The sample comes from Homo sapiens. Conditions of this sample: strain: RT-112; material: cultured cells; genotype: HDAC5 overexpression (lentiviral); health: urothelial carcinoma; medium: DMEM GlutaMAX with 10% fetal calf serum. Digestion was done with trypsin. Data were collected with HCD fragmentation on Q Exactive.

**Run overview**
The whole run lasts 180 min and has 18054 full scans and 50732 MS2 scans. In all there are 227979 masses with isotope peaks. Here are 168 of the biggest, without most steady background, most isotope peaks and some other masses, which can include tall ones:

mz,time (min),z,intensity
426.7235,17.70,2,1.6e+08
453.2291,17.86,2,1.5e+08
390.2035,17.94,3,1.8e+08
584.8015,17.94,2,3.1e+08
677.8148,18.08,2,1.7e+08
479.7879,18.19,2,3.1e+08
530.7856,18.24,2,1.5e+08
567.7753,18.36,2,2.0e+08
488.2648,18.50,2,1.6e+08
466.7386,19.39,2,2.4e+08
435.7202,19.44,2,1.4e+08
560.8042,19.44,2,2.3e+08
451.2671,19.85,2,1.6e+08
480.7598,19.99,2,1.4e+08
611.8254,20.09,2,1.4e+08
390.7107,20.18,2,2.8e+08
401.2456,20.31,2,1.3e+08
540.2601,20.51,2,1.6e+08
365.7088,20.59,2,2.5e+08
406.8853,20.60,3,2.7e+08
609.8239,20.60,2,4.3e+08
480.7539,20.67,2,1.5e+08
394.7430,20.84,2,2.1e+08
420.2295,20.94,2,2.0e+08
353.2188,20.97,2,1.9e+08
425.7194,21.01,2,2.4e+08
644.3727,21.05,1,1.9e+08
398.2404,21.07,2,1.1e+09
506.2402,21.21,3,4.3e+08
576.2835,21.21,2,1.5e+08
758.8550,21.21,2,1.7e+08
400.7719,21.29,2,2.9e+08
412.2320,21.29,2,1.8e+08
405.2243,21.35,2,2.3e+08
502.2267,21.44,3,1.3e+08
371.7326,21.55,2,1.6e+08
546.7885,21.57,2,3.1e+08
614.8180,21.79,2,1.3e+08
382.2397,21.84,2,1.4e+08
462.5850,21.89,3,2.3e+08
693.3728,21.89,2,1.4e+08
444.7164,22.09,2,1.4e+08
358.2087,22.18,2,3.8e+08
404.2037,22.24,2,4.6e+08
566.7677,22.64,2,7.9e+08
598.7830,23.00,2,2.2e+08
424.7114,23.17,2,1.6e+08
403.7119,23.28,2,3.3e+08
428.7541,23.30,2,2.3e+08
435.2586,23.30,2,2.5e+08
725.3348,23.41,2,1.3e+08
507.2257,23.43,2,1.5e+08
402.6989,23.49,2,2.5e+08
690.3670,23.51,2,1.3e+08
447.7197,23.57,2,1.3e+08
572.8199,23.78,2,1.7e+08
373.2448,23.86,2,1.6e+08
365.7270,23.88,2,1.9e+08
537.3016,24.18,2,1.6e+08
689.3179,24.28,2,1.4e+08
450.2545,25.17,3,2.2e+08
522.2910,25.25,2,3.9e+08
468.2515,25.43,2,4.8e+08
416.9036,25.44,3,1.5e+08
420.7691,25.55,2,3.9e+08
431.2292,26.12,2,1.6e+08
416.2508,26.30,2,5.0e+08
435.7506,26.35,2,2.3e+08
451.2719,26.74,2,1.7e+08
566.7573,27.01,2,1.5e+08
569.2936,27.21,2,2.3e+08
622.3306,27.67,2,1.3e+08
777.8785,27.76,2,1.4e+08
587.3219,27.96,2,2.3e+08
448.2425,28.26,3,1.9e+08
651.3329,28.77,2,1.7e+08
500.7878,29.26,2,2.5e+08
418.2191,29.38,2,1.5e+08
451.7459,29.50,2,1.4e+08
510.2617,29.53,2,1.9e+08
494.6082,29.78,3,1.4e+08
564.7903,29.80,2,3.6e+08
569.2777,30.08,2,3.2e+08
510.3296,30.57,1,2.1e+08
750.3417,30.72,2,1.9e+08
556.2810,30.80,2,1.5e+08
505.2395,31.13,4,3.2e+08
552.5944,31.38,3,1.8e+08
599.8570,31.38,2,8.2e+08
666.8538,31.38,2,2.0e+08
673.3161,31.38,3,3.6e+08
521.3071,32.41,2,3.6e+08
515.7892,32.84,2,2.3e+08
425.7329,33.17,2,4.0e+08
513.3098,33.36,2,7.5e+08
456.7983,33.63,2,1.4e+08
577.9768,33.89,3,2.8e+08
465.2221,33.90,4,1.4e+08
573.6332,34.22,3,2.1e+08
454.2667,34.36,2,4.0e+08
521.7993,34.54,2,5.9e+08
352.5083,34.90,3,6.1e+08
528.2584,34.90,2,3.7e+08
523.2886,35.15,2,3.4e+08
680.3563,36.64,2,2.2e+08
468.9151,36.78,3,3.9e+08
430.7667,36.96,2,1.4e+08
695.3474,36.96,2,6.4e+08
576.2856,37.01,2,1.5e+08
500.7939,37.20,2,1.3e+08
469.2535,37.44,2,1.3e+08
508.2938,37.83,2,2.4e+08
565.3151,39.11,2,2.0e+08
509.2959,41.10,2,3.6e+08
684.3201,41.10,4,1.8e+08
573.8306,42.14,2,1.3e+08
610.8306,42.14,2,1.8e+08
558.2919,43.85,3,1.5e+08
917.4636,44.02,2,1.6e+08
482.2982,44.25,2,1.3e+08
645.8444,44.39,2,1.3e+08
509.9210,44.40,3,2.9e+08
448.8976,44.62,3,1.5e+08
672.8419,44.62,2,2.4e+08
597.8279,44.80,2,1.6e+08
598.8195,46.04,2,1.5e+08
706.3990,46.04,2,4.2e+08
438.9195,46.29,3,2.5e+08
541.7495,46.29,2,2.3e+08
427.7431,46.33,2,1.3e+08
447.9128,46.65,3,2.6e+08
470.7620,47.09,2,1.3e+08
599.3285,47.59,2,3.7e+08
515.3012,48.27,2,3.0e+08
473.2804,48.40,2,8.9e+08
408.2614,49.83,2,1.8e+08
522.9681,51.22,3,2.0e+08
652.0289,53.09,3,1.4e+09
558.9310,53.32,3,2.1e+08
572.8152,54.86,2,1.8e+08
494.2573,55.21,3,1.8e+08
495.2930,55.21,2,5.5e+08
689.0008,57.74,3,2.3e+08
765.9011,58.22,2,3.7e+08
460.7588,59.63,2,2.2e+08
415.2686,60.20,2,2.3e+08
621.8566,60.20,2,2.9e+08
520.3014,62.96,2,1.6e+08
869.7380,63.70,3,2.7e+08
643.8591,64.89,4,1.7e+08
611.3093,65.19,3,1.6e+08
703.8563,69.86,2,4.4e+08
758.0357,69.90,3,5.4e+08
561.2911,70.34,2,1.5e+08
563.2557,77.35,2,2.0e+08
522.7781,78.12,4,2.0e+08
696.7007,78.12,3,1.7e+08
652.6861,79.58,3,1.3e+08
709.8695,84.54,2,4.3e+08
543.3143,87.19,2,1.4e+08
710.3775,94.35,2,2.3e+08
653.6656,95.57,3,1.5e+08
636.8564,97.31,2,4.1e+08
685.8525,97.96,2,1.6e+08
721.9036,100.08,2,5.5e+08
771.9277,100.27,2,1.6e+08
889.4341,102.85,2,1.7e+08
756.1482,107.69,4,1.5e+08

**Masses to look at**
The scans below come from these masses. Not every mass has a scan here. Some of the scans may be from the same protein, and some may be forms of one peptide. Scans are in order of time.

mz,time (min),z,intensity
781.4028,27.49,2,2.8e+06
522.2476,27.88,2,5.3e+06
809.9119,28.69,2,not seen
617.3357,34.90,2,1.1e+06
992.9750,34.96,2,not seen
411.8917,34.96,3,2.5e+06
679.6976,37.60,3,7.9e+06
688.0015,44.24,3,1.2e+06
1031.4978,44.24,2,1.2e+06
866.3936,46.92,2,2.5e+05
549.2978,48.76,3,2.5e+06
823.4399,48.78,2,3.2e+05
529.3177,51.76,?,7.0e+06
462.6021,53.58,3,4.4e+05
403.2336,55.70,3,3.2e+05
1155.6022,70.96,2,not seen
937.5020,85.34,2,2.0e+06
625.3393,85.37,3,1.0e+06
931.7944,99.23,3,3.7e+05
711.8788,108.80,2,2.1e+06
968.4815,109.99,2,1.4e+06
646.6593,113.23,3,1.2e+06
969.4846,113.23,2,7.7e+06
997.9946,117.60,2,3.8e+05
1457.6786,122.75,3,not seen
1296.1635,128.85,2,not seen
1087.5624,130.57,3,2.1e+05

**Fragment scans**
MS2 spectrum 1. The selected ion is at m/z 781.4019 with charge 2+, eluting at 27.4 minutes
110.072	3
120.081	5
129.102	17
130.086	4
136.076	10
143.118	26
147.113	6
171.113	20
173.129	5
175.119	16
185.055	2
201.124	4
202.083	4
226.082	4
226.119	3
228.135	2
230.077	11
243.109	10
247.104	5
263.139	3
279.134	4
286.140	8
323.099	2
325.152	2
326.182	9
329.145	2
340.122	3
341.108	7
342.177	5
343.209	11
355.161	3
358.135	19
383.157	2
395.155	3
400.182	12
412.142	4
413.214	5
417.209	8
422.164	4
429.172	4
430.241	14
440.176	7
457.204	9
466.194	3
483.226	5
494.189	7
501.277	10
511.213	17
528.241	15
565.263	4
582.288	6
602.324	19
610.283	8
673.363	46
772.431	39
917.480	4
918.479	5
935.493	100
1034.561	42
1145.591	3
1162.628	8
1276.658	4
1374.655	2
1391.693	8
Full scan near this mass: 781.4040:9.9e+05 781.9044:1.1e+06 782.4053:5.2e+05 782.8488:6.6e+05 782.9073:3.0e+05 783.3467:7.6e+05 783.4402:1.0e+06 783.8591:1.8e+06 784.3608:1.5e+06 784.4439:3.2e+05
Hits:
#1 AVDNQVYVATASPAR (0.99)
Fragment matches: 136.076 is Y immonium, 143.118 is a2, 171.113 is b2, 175.119 is y1, 202.083 is int(DN-CO), 228.135 is int(QV), 230.077 is int(DN), 243.109 is int(NQ), 263.139 is int(VY), 286.140 is b3, 326.182 is y3-NH3, 329.145 is int(VDN), 342.177 is int(NQV), 343.209 is y3, 358.135 is int(DNQ), 383.157 is b4-NH3, 400.182 is b4, 413.214 is y4-NH3, 430.241 is y4, 457.204 is int(VDNQ), 501.277 is y5, 511.213 is b5-NH3, 528.241 is b5, 602.324 is y6, 610.283 is b6-NH3, 673.363 is y7, 772.431 is y8, 917.480 is y9-H2O, 935.493 is y9, 1034.561 is y10, 1145.591 is y11-NH3, 1162.628 is y11, 1276.658 is y12, 1374.655 is y13-NH3, 1391.693 is y13

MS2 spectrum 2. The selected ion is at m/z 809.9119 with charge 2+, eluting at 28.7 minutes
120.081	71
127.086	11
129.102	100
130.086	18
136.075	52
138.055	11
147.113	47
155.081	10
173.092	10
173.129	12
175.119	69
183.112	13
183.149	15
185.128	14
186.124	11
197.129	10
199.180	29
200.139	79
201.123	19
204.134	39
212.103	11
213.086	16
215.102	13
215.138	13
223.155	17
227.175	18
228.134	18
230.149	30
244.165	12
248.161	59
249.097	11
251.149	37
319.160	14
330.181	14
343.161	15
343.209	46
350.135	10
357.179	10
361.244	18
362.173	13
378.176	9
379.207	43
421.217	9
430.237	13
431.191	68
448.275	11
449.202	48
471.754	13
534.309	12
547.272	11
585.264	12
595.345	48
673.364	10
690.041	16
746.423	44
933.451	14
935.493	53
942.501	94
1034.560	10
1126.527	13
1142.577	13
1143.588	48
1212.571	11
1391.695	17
Compared with scan 1, the neutral mass is about 57.02 Da heavier. Recurring here: that scan's y1, y3, y4, y7, y9, y10 and y13. Moved by the same mass: scan 1's b2 to 228.134, b3 to 343.161, b5 to 585.264.
Hits:
#1 [Carbamidomethyl]-AVDNQVYVATASPAR (0.75)
Fragment matches: 136.075 is Y immonium, 175.119 is y1, 200.139 is a2, 228.134 is b2, 343.161 is b3, 343.209 is y3, 357.179 is int(TASP), 430.237 is y4, 585.264 is b5, 673.364 is y7, 935.493 is y9, 1034.560 is y10, 1391.695 is y13

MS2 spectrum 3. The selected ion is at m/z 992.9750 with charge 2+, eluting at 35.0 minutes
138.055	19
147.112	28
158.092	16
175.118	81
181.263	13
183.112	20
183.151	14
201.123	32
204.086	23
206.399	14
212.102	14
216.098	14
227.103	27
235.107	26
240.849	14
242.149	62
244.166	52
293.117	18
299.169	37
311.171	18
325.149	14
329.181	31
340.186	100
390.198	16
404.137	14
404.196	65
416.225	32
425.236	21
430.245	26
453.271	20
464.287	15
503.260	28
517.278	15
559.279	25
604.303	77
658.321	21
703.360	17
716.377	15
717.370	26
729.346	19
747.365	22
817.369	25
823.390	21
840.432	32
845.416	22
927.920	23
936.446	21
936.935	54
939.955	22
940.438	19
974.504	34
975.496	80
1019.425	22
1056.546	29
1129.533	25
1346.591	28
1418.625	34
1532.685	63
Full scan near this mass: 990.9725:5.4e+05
Hits:
#1 IPEINSSDMSAHVTSPSGR (0.99)
Fragment matches: 158.092 is y1-NH3, 175.118 is y1, 183.151 is a2, 340.186 is b3, 416.225 is y4, 453.271 is b4, 503.260 is y5, 604.303 is y6, 703.360 is y7, 823.390 is y16++, 840.432 is y8, 927.920 is y18-NH3++, 936.446 is y18++, 1129.533 is y11, 1418.625 is y14, 1532.685 is y15

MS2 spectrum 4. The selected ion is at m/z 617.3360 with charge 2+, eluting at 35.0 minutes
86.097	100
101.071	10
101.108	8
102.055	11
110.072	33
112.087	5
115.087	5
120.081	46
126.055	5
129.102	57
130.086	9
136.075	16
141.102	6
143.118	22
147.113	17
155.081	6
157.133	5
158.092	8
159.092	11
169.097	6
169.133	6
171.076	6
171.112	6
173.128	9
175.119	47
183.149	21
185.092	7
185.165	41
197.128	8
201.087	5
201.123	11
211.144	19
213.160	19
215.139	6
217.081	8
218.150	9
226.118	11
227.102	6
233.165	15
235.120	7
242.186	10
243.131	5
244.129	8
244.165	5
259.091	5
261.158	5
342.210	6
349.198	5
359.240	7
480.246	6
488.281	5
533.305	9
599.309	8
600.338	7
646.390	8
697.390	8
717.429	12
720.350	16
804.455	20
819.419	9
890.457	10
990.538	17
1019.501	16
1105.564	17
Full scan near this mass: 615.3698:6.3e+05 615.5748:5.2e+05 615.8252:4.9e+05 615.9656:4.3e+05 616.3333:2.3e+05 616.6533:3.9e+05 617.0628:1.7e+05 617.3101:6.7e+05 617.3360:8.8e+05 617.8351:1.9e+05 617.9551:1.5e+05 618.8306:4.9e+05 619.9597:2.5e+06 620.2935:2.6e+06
Hits:
#1 KDWSALSSLAR (0.99)
Fragment matches: 86.097 is L/I immonium, 101.108 is a1, 112.087 is R-NH3 immonium, 158.092 is y1-NH3, 159.092 is W immonium, 175.119 is y1, 226.118 is b2-H2O, 227.102 is b2-NH3, 244.129 is b2, 342.210 is y3-NH3, 359.240 is y3, 533.305 is y5, 646.390 is y6, 717.429 is y7, 804.455 is y8, 990.538 is y9, 1105.564 is y10

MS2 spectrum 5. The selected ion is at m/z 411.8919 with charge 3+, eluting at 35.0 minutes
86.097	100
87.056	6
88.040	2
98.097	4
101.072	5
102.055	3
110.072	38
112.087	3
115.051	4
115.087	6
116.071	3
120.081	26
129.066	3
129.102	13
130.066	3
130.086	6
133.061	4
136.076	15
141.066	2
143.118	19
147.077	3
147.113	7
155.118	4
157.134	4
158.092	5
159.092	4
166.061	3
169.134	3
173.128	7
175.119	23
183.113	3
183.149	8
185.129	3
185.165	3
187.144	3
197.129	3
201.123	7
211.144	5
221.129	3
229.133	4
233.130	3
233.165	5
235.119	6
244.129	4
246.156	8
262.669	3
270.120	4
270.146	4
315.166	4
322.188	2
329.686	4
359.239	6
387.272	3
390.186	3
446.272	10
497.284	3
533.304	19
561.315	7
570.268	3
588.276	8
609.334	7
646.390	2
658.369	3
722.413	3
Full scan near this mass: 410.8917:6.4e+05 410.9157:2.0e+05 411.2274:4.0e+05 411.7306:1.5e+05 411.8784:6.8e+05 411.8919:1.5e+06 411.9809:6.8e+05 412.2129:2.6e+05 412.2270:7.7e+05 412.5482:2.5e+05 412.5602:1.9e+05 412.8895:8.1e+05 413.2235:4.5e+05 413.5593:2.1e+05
The same neutral mass as scan 4, at another charge and at about the same time. Recurring here: scan 4's b2, y1, y3, y5 and y6.
Hits:
#1 KDWSALSSLAR (0.99)
Fragment matches: 86.097 is L/I immonium, 88.040 is D immonium, 112.087 is R-NH3 immonium, 157.134 is int(AL-CO), 158.092 is y1-NH3, 159.092 is W immonium, 173.128 is int(LS-CO), 175.119 is y1, 183.113 is int(LS-H2O), 185.129 is int(AL), 201.123 is int(LS), 229.133 is y2-NH3, 244.129 is b2, 246.156 is y2, 359.239 is y3, 446.272 is y4, 533.304 is y5, 570.268 is b5-H2O, 588.276 is b5, 646.390 is y6

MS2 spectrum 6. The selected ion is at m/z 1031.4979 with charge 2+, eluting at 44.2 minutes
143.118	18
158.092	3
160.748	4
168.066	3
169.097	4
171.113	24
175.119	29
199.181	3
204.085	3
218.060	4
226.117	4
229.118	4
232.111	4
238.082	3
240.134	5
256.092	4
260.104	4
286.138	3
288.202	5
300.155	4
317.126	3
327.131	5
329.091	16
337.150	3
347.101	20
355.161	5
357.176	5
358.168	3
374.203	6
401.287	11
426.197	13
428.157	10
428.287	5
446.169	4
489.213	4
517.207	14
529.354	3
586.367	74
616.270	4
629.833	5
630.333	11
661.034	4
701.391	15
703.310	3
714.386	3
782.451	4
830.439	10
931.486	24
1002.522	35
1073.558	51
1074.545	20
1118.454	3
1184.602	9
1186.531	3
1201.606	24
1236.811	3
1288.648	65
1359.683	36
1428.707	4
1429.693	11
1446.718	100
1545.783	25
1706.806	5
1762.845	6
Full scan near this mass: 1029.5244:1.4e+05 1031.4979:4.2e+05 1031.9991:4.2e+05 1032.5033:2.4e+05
Hits:
#1 AVEGC[Carbamidomethyl]VSASQAATEDGQLLR (0.99)
Fragment matches: 143.118 is a2, 158.092 is y1-NH3, 171.113 is b2, 175.119 is y1, 218.060 is int(GC[Carbamidomethyl]), 229.118 is int(VE), 232.111 is int(C[Carbamidomethyl]V-CO), 260.104 is int(C[Carbamidomethyl]V), 286.138 is int(VEG), 288.202 is y2, 300.155 is b3, 317.126 is int(GC[Carbamidomethyl]V), 329.091 is int(EGC[Carbamidomethyl]-H2O), 347.101 is int(EGC[Carbamidomethyl]), 357.176 is b4, 401.287 is y3, 446.169 is int(VEGC[Carbamidomethyl]), 489.213 is a5, 517.207 is b5, 586.367 is y5, 616.270 is b6, 701.391 is y6, 703.310 is b7, 830.439 is y7, 931.486 is y8, 1002.522 is y9, 1073.558 is y10, 1184.602 is y11-NH3, 1201.606 is y11, 1288.648 is y12, 1359.683 is y13, 1428.707 is y14-H2O, 1429.693 is y14-NH3, 1446.718 is y14, 1545.783 is y15, 1762.845 is y17

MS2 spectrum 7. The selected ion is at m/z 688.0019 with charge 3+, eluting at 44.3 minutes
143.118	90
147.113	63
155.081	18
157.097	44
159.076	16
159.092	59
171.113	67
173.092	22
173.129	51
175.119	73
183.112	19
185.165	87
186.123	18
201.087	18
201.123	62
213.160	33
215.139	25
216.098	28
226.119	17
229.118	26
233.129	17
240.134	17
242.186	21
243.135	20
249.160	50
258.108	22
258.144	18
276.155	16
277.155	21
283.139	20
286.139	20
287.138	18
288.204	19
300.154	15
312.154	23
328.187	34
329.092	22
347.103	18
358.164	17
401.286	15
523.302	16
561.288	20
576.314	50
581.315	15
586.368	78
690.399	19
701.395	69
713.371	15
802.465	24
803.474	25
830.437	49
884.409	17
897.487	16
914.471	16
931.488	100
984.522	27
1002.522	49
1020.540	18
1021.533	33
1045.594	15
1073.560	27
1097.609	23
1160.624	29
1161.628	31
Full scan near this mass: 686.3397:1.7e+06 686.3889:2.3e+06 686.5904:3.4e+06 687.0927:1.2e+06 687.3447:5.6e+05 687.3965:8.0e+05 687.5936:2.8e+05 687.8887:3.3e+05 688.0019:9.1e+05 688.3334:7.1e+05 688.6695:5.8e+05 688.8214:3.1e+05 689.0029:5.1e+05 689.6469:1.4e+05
Same neutral mass as scan 6, at another charge and at about the same time. Recurring here: scan 6's y2, y3, y5, y6, y7, y8, y9 and y10.
Hits:
#1 AVEGC[Carbamidomethyl]VSASQAATEDGQLLR (0.99)
Fragment matches: 143.118 is a2, 171.113 is b2, 175.119 is y1, 240.134 is int(VSA-H2O), 258.144 is int(VSA), 286.139 is int(VEG), 288.204 is y2, 300.154 is b3, 329.092 is int(EGC[Carbamidomethyl]-H2O), 347.103 is int(EGC[Carbamidomethyl]), 401.286 is y3, 586.368 is y5, 701.395 is y6, 830.437 is y7, 931.488 is y8, 1002.522 is y9, 1073.560 is y10

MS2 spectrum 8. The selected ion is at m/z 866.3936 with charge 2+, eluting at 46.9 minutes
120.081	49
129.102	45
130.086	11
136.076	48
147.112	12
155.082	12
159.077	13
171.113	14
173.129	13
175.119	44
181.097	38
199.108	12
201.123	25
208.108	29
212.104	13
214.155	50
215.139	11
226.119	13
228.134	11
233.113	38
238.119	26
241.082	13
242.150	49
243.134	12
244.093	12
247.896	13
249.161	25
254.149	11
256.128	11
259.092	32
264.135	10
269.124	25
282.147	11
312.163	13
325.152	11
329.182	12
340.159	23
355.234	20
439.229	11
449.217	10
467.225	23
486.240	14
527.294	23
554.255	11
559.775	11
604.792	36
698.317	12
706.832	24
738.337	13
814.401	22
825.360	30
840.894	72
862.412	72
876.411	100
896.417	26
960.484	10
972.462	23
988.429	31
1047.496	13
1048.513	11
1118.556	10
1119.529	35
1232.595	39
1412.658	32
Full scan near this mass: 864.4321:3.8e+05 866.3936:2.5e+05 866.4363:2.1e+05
Hits: unidentified

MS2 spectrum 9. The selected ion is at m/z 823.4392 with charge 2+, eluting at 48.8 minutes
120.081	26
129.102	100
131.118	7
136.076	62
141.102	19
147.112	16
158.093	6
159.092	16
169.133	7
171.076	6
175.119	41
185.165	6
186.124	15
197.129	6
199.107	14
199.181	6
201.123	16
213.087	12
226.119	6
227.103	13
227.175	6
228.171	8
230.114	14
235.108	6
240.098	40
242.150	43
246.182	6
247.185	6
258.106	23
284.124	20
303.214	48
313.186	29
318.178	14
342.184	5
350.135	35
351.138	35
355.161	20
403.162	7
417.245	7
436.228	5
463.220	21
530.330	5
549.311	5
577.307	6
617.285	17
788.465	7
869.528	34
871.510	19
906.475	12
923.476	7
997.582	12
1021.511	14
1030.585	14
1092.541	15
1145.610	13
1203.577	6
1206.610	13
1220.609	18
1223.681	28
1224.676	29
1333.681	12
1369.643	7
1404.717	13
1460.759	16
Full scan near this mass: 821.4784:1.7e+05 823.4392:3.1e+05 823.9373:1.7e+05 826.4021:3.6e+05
Hits:
#1 LQALQADYQALQQR (0.99)
Fragment matches: 136.076 is Y immonium, 158.093 is y1-NH3, 175.119 is y1, 242.150 is b2, 313.186 is b3, 350.135 is int(ADY), 906.475 is y7, 1021.511 is y8, 1092.541 is y9, 1203.577 is y10-NH3, 1220.609 is y10, 1333.681 is y11, 1404.717 is y12

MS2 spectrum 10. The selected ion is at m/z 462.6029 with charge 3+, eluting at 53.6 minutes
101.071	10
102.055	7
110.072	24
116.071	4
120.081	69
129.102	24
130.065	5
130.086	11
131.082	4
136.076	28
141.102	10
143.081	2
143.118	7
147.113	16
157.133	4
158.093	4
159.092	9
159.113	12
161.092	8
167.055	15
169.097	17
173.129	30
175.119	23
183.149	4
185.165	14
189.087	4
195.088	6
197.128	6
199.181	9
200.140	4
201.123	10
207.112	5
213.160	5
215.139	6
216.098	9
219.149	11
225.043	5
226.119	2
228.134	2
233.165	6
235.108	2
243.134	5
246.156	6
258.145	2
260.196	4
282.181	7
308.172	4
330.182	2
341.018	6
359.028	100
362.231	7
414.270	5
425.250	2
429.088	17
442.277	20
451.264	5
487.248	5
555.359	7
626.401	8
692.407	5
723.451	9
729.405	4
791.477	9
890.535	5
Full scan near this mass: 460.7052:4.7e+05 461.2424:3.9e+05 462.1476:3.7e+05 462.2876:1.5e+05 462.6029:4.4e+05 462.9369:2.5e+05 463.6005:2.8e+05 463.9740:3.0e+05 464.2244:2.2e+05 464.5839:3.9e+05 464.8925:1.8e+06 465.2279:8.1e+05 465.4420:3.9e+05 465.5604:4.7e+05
Hits:
#1 TSIGHVVQLLYR (0.99)
Fragment matches: 101.071 is Q immonium, 110.072 is H immonium, 136.076 is Y immonium, 158.093 is y1-NH3, 161.092 is a2, 175.119 is y1, 189.087 is b2, 451.264 is y3, 692.407 is y5, 791.477 is y6, 890.535 is y7

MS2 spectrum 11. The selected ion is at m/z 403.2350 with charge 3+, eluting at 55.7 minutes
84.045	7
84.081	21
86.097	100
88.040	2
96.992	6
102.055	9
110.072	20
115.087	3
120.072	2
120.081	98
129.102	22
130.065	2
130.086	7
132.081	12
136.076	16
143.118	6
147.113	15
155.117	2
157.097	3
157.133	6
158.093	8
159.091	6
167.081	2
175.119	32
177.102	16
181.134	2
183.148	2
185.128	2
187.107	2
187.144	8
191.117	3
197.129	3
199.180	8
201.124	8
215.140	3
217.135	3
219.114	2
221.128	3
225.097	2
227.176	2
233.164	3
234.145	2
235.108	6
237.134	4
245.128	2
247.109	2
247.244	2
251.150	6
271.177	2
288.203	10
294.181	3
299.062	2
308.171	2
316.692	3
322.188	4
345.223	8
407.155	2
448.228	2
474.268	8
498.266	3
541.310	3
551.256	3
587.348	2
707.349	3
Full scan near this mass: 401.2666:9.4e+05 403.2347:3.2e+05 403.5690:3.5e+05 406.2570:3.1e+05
Hits:
#1 KTFPFLEGLR (0.98)
Fragment matches: 84.045 is E-H2O immonium, 84.081 is K-NH3 immonium, 86.097 is L/I immonium, 102.055 is E immonium, 120.081 is F immonium, 158.093 is y1-NH3, 175.119 is y1, 217.135 is int(FP-CO), 245.128 is int(FP), 271.177 is y2-NH3, 288.203 is y2, 294.181 is y5++, 345.223 is y3, 474.268 is b4, 587.348 is y5

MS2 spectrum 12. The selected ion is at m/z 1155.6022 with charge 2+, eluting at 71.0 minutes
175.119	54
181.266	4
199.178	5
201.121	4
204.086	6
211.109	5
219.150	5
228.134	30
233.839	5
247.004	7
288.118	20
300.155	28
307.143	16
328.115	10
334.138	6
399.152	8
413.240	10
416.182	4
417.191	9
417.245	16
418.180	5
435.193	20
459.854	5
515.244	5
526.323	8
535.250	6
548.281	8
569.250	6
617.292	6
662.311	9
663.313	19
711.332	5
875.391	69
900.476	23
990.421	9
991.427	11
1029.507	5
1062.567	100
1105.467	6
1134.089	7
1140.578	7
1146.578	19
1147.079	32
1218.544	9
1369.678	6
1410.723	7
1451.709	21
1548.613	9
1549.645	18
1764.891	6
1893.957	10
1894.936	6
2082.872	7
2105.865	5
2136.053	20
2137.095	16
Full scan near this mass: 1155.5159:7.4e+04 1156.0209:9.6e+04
Hits:
#1 ADLLLSTQPGREEGSPLELER (0.90)
Fragment matches: 175.119 is y1, 201.121 is int(LS), 300.155 is b3, 413.240 is b4, 417.245 is y3, 526.323 is b5, 900.476 is y8, 1029.507 is y9, 1062.567 is y19++, 1146.578 is p-H2O++, 1147.079 is p-NH3++, 1410.723 is b13, 1451.709 is y13-NH3, 1764.891 is b17, 1893.957 is b18, 2136.053 is b20

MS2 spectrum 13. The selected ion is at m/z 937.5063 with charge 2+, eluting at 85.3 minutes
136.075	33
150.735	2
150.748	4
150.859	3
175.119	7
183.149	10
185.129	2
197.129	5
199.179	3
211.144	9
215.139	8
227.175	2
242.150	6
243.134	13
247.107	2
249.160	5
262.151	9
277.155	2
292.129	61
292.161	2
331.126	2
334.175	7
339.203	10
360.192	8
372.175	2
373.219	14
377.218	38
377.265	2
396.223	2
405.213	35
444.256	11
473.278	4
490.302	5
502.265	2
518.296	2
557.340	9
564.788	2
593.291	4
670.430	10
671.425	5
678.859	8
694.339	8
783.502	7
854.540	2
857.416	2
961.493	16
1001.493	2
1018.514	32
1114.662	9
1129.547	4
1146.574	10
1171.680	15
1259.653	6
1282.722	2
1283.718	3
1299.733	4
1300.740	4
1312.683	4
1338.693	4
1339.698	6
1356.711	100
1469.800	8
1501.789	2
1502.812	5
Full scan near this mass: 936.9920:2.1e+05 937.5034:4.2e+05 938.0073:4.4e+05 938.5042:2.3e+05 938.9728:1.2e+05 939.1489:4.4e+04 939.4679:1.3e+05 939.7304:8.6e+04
Hits:
#1 AGYIIPLQGPGLTTTESR (0.99)
Fragment matches: 136.075 is Y immonium, 175.119 is y1, 183.149 is int(IP-CO), 197.129 is int(LT-H2O), 199.179 is int(II-CO), 211.144 is int(IP), 215.139 is int(LT), 227.175 is int(II), 242.150 is int(LQ), 249.160 is int(YI-CO), 262.151 is y2, 277.155 is int(YI), 292.129 is b3, 334.175 is int(GYI), 339.203 is int(PLQ), 377.218 is a4, 396.223 is int(PLQG), 405.213 is b4, 490.302 is a5, 518.296 is b5, 564.788 is y11-H2O++, 593.291 is y5, 678.859 is y13++, 694.339 is y6, 961.493 is y9, 1001.493 is y10-NH3, 1018.514 is y10, 1129.547 is y11-NH3, 1146.574 is y11, 1259.653 is y12, 1338.693 is y13-H2O, 1339.698 is y13-H2O 13C, 1356.711 is y13, 1469.800 is y14

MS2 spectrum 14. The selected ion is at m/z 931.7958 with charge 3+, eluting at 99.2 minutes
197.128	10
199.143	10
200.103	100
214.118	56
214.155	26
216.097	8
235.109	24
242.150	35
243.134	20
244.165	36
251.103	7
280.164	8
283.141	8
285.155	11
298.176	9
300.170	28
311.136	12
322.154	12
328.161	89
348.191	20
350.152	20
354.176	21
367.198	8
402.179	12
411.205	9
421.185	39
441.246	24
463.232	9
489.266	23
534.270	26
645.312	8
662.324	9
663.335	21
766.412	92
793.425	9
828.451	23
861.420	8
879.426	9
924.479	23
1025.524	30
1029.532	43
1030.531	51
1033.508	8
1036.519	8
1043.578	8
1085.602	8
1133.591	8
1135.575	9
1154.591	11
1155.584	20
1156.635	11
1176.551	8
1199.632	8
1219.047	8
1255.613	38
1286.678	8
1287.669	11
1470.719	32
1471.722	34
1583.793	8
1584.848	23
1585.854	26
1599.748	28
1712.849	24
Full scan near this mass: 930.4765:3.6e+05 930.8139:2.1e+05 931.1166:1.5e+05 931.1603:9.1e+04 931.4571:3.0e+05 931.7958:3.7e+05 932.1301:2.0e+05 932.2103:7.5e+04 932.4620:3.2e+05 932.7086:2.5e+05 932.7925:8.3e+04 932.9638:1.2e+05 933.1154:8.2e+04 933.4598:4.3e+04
Hits:
#1 VPLEIPEEQ[Deamidated]TLMEEAPPRAQHSYK (0.45)
Fragment matches: 197.128 is b2, 534.270 is y4, 662.324 is y5, 879.426 is y15++, 1036.519 is b9, 1154.591 is y10

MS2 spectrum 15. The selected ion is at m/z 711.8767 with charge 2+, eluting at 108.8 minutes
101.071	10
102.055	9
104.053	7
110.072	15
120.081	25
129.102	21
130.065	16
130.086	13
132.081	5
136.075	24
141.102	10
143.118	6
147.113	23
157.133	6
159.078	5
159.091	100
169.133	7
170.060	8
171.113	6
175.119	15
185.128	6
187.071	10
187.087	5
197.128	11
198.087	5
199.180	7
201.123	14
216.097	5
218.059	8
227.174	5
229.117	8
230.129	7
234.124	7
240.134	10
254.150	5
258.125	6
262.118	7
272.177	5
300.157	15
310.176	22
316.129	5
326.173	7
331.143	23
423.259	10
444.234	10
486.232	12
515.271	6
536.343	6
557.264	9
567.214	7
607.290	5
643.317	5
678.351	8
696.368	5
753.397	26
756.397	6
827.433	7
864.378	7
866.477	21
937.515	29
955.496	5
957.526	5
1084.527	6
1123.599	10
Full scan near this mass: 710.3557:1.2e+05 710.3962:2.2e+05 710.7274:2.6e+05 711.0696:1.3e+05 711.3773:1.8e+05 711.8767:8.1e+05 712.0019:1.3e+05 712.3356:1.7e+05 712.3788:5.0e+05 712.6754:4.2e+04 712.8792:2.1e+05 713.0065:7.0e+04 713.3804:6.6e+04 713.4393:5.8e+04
Hits:
#1 ADIWALGC[Carbamidomethyl]LLYK (0.99)
Fragment matches: 129.102 is y1-H2O, 130.086 is y1-NH3, 136.075 is Y immonium, 143.118 is int(LG-CO), 147.113 is y1, 157.133 is int(AL-CO), 159.078 is a2, 159.091 is W immonium, 171.113 is int(LG), 185.128 is int(AL), 187.071 is b2, 199.180 is int(LL-CO), 201.123 is int(DI-CO), 218.059 is int(GC[Carbamidomethyl]), 227.174 is int(LL), 229.117 is int(DI), 230.129 is int(WA-CO), 258.125 is int(WA), 300.157 is b3, 310.176 is y2, 331.143 is int(LGC[Carbamidomethyl]), 423.259 is y3, 486.232 is b4, 536.343 is y4, 557.264 is b5, 696.368 is y5, 753.397 is y6, 866.477 is y7, 937.515 is y8, 1123.599 is y9

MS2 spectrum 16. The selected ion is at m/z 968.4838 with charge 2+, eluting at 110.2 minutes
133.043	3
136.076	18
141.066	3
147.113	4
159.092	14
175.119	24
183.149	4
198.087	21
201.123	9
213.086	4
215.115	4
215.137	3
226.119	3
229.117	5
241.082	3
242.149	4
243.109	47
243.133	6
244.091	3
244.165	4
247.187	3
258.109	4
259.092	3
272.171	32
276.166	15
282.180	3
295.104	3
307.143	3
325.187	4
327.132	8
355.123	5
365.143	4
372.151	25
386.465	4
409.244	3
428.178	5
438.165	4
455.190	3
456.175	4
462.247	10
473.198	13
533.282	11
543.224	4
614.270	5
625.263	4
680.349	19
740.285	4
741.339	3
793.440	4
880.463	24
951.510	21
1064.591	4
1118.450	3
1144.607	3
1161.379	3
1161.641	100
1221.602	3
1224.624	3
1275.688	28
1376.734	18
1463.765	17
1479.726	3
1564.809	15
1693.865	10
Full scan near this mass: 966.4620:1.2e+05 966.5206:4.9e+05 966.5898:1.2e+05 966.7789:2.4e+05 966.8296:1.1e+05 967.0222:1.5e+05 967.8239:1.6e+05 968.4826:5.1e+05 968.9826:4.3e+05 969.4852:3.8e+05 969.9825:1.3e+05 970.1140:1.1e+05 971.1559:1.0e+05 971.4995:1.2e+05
Hits:
#1 [Carbamidomethyl]-GQETSTNPIASIFAWTR (0.70)
Fragment matches: 159.092 is W immonium, 175.119 is y1, 201.123 is int(SI), 215.115 is a2, 243.109 is b2, 258.109 is int(QE), 276.166 is y2, 282.180 is int(PIA), 325.187 is int(NPI), 355.123 is b3-NH3, 372.151 is b3, 455.190 is b4-H2O, 456.175 is b4-NH3, 462.247 is y3, 473.198 is b4, 533.282 is y4, 680.349 is y5, 793.440 is y6, 880.463 is y7, 951.510 is y8, 1064.591 is y9, 1144.607 is y10-NH3, 1161.641 is y10, 1275.688 is y11, 1376.734 is y12, 1463.765 is y13, 1564.809 is y14, 1693.865 is y15

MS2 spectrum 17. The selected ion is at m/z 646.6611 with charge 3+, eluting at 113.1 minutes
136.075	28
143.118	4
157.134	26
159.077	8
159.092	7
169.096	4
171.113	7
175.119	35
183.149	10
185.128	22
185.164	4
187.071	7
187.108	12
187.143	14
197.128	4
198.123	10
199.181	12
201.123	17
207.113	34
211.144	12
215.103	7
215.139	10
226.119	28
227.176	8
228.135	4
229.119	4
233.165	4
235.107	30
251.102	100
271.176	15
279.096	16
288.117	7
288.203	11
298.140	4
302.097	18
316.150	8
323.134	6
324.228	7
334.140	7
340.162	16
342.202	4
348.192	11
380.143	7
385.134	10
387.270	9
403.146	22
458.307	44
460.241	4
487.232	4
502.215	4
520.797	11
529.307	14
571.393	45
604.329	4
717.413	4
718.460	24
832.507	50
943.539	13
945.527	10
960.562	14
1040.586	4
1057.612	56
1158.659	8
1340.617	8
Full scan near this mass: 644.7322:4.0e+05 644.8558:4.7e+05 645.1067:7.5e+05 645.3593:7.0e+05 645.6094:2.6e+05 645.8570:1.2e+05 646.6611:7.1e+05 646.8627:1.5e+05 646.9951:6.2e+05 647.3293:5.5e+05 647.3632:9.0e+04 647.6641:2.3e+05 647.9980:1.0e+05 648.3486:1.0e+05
Hits:
#1 DYTGEDVTPQNFLAVLR (0.99)
Fragment matches: 136.075 is Y immonium, 143.118 is int(AV-CO), 157.134 is int(LA-CO), 159.077 is int(TG), 171.113 is int(AV), 175.119 is y1, 185.128 is int(LA), 187.071 is int(GE), 187.108 is int(DV-CO), 198.123 is int(PQ-CO), 201.123 is int(VT), 215.103 is int(DV), 226.119 is int(PQ), 251.102 is a2, 271.176 is y2-NH3, 279.096 is b2, 288.117 is int(TGE), 288.203 is y2, 298.140 is int(DVT-H2O), 302.097 is int(GED), 316.150 is int(DVT), 340.162 is int(PQN), 380.143 is b3, 387.270 is y3, 403.146 is int(TGED), 458.307 is y4, 487.232 is int(PQNF), 520.797 is y9-NH3++, 529.307 is y9++, 571.393 is y5, 718.460 is y6, 832.507 is y7, 943.539 is y8-NH3, 960.562 is y8, 1040.586 is y9-NH3, 1057.612 is y9, 1158.659 is y10

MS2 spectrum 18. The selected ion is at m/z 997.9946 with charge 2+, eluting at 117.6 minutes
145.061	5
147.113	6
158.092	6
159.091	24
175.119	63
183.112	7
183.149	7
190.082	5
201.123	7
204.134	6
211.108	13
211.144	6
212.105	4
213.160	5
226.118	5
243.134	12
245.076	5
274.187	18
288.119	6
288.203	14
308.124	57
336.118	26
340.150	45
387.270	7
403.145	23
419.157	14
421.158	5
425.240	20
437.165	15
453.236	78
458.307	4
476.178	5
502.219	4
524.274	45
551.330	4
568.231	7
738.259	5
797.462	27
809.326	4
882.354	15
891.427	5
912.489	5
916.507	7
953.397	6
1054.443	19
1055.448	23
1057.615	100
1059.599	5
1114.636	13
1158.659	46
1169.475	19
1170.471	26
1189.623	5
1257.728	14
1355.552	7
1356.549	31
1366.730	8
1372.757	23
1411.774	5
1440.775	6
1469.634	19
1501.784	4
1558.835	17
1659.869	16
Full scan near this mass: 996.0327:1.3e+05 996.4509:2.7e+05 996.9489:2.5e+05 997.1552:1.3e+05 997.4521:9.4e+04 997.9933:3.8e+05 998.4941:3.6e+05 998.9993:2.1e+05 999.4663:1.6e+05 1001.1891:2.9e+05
Relative to scan 17, this peptide measures about 57.01 Da heavier. The peaks in common include scan 17's y1, y2, y3, y4, y9 and y10. Shifted by that mass: that scan's b2 to 336.118, b3 to 437.165.
Hits:
#1 [Carbamidomethyl]-DYTGEDVTPQNFLAVLR (0.65)
Fragment matches: 145.061 is a1, 158.092 is y1-NH3, 175.119 is y1, 183.112 is int(VT-H2O), 201.123 is int(VT), 213.160 is int(VL), 226.118 is int(PQ), 245.076 is int(ED), 288.119 is int(TGE), 288.203 is y2, 308.124 is a2, 336.118 is b2, 387.270 is y3, 403.145 is int(TGED), 419.157 is b3-H2O, 437.165 is b3, 458.307 is y4, 476.178 is b4-H2O, 738.259 is b6, 1057.615 is y9, 1158.659 is y10, 1257.728 is y11, 1372.757 is y12, 1501.784 is y13, 1558.835 is y14, 1659.869 is y15

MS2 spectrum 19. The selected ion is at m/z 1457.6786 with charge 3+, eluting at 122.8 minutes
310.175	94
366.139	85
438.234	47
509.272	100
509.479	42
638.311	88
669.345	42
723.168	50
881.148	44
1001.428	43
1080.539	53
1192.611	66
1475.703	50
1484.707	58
Hits:
#1 VSLSATDC[Carbamidomethyl]YIVHEIYNGENAQDQFEYELEQALEAQYK isolated at M+3 (0.45)
#2 VSLSATDC[Carbamidomethyl]YIVHEIYN[Deamidated]GENAQDQFEYELEQALEAQYK isolated at M+2 (0.10)
Fragment matches, assuming the first: 310.175 is y2, 438.234 is y3, 509.272 is y4, 638.311 is y5, 1192.611 is y10, 1475.703 is b13, 1484.707 is y12

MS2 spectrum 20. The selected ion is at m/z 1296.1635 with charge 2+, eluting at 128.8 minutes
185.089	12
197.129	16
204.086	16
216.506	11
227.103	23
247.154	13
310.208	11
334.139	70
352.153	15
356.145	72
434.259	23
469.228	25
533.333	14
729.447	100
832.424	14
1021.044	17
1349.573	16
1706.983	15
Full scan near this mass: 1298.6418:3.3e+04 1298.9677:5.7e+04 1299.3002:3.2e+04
Hits:
#1 TSYIPEEIYWGFEFVPVVSLSK isolated at M+1 (0.60)
Fragment matches: 197.129 is int(VP), 227.103 is int(PE), 334.139 is b3-H2O, 352.153 is b3, 356.145 is int(PEE), 434.259 is y4, 469.228 is int(IPEE), 533.333 is y5, 729.447 is y7

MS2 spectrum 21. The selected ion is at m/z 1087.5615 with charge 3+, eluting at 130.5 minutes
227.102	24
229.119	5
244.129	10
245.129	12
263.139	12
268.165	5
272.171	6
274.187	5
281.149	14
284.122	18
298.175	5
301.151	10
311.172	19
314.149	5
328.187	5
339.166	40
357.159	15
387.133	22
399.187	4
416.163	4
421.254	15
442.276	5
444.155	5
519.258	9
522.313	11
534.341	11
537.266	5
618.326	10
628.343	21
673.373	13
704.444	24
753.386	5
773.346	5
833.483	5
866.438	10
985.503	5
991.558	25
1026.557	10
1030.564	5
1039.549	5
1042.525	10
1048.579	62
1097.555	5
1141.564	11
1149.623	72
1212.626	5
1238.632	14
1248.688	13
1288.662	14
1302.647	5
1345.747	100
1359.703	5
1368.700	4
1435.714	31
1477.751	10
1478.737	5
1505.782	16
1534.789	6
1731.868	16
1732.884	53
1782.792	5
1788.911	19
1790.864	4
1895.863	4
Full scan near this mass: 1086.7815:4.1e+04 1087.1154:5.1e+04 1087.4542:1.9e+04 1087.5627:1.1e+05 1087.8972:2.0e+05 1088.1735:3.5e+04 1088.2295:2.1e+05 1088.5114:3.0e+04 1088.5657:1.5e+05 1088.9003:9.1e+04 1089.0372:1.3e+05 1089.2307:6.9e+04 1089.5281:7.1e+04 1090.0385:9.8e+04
Hits:
#1 GLPFSAGPTDVLGFLGPEC[Carbamidomethyl]PVTGGTEGLLFVR (0.99)
Fragment matches: 227.102 is int(PE), 245.129 is int(PF), 268.165 is b3, 274.187 is y2, 284.122 is int(GPE), 298.175 is int(PVT), 328.187 is int(DVL), 357.159 is int(C[Carbamidomethyl]PV), 387.133 is int(PEC[Carbamidomethyl]), 421.254 is y3, 444.155 is int(GPEC[Carbamidomethyl]), 534.341 is y4, 673.373 is y13++, 704.444 is y6, 753.386 is y14++, 833.483 is y7, 866.438 is y16++, 991.558 is y9, 1030.564 is y10-H2O, 1042.525 is b11, 1048.579 is y10, 1149.623 is y11, 1212.626 is b13, 1248.688 is y12, 1345.747 is y13, 1359.703 is b14, 1505.782 is y14, 1731.868 is y16, 1788.911 is y17

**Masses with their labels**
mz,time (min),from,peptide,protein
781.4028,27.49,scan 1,AVDNQVYVATASPAR,NIT2
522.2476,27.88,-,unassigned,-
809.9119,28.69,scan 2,[Carbamidomethyl]-AVDNQVYVATASPAR (uncertain),"NIT2, if the peptide is right"
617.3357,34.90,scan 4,KDWSALSSLAR,LAD1
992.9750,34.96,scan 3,IPEINSSDMSAHVTSPSGR,FLNB
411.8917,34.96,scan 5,KDWSALSSLAR,LAD1
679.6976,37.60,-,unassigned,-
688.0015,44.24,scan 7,AVEGC[Carbamidomethyl]VSASQAATEDGQLLR,TLN1
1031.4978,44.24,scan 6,AVEGC[Carbamidomethyl]VSASQAATEDGQLLR,TLN1
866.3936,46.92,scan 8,unassigned,-
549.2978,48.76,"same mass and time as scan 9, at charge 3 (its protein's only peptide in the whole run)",LQALQADYQALQQR,FYCO1 (rests on one peptide)
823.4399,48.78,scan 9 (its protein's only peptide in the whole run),LQALQADYQALQQR,FYCO1 (rests on one peptide)
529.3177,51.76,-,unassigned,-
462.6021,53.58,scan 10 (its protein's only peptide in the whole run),TSIGHVVQLLYR,RC3H1 (or a close relative) (rests on one peptide)
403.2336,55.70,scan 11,KTFPFLEGLR,SP100 (or a close relative)
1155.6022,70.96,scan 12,ADLLLSTQPGREEGSPLELER,SLC3A2
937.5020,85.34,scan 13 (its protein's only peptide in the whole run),AGYIIPLQGPGLTTTESR,GAA (rests on one peptide)
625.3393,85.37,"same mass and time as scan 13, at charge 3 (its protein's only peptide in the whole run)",AGYIIPLQGPGLTTTESR,GAA (rests on one peptide)
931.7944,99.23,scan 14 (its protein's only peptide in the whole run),VPLEIPEEQ[Deamidated]TLMEEAPPRAQHSYK (only a guess),"PCNX3, if the peptide is right (rests on one peptide)"
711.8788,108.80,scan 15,ADIWALGC[Carbamidomethyl]LLYK,AAK1 (or a close relative)
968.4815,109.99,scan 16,[Carbamidomethyl]-GQETSTNPIASIFAWTR (uncertain),"IDH1, if the peptide is right"
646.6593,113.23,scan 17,DYTGEDVTPQNFLAVLR,LGMN
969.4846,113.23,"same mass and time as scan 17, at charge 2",DYTGEDVTPQNFLAVLR,LGMN
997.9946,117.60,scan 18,[Carbamidomethyl]-DYTGEDVTPQNFLAVLR (uncertain),"LGMN, if the peptide is right"
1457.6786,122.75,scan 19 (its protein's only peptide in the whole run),VSLSATDC[Carbamidomethyl]YIVHEIYNGENAQDQFEYELEQALEAQYK isolated at M+3 (only a guess),"TMEM11, if the peptide is right (rests on one peptide)"
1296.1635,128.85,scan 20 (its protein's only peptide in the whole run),TSYIPEEIYWGFEFVPVVSLSK isolated at M+1 (uncertain),"KCNJ15, if the peptide is right (rests on one peptide)"
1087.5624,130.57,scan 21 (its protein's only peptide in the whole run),GLPFSAGPTDVLGFLGPEC[Carbamidomethyl]PVTGGTEGLLFVR,ESRP2 (rests on one peptide)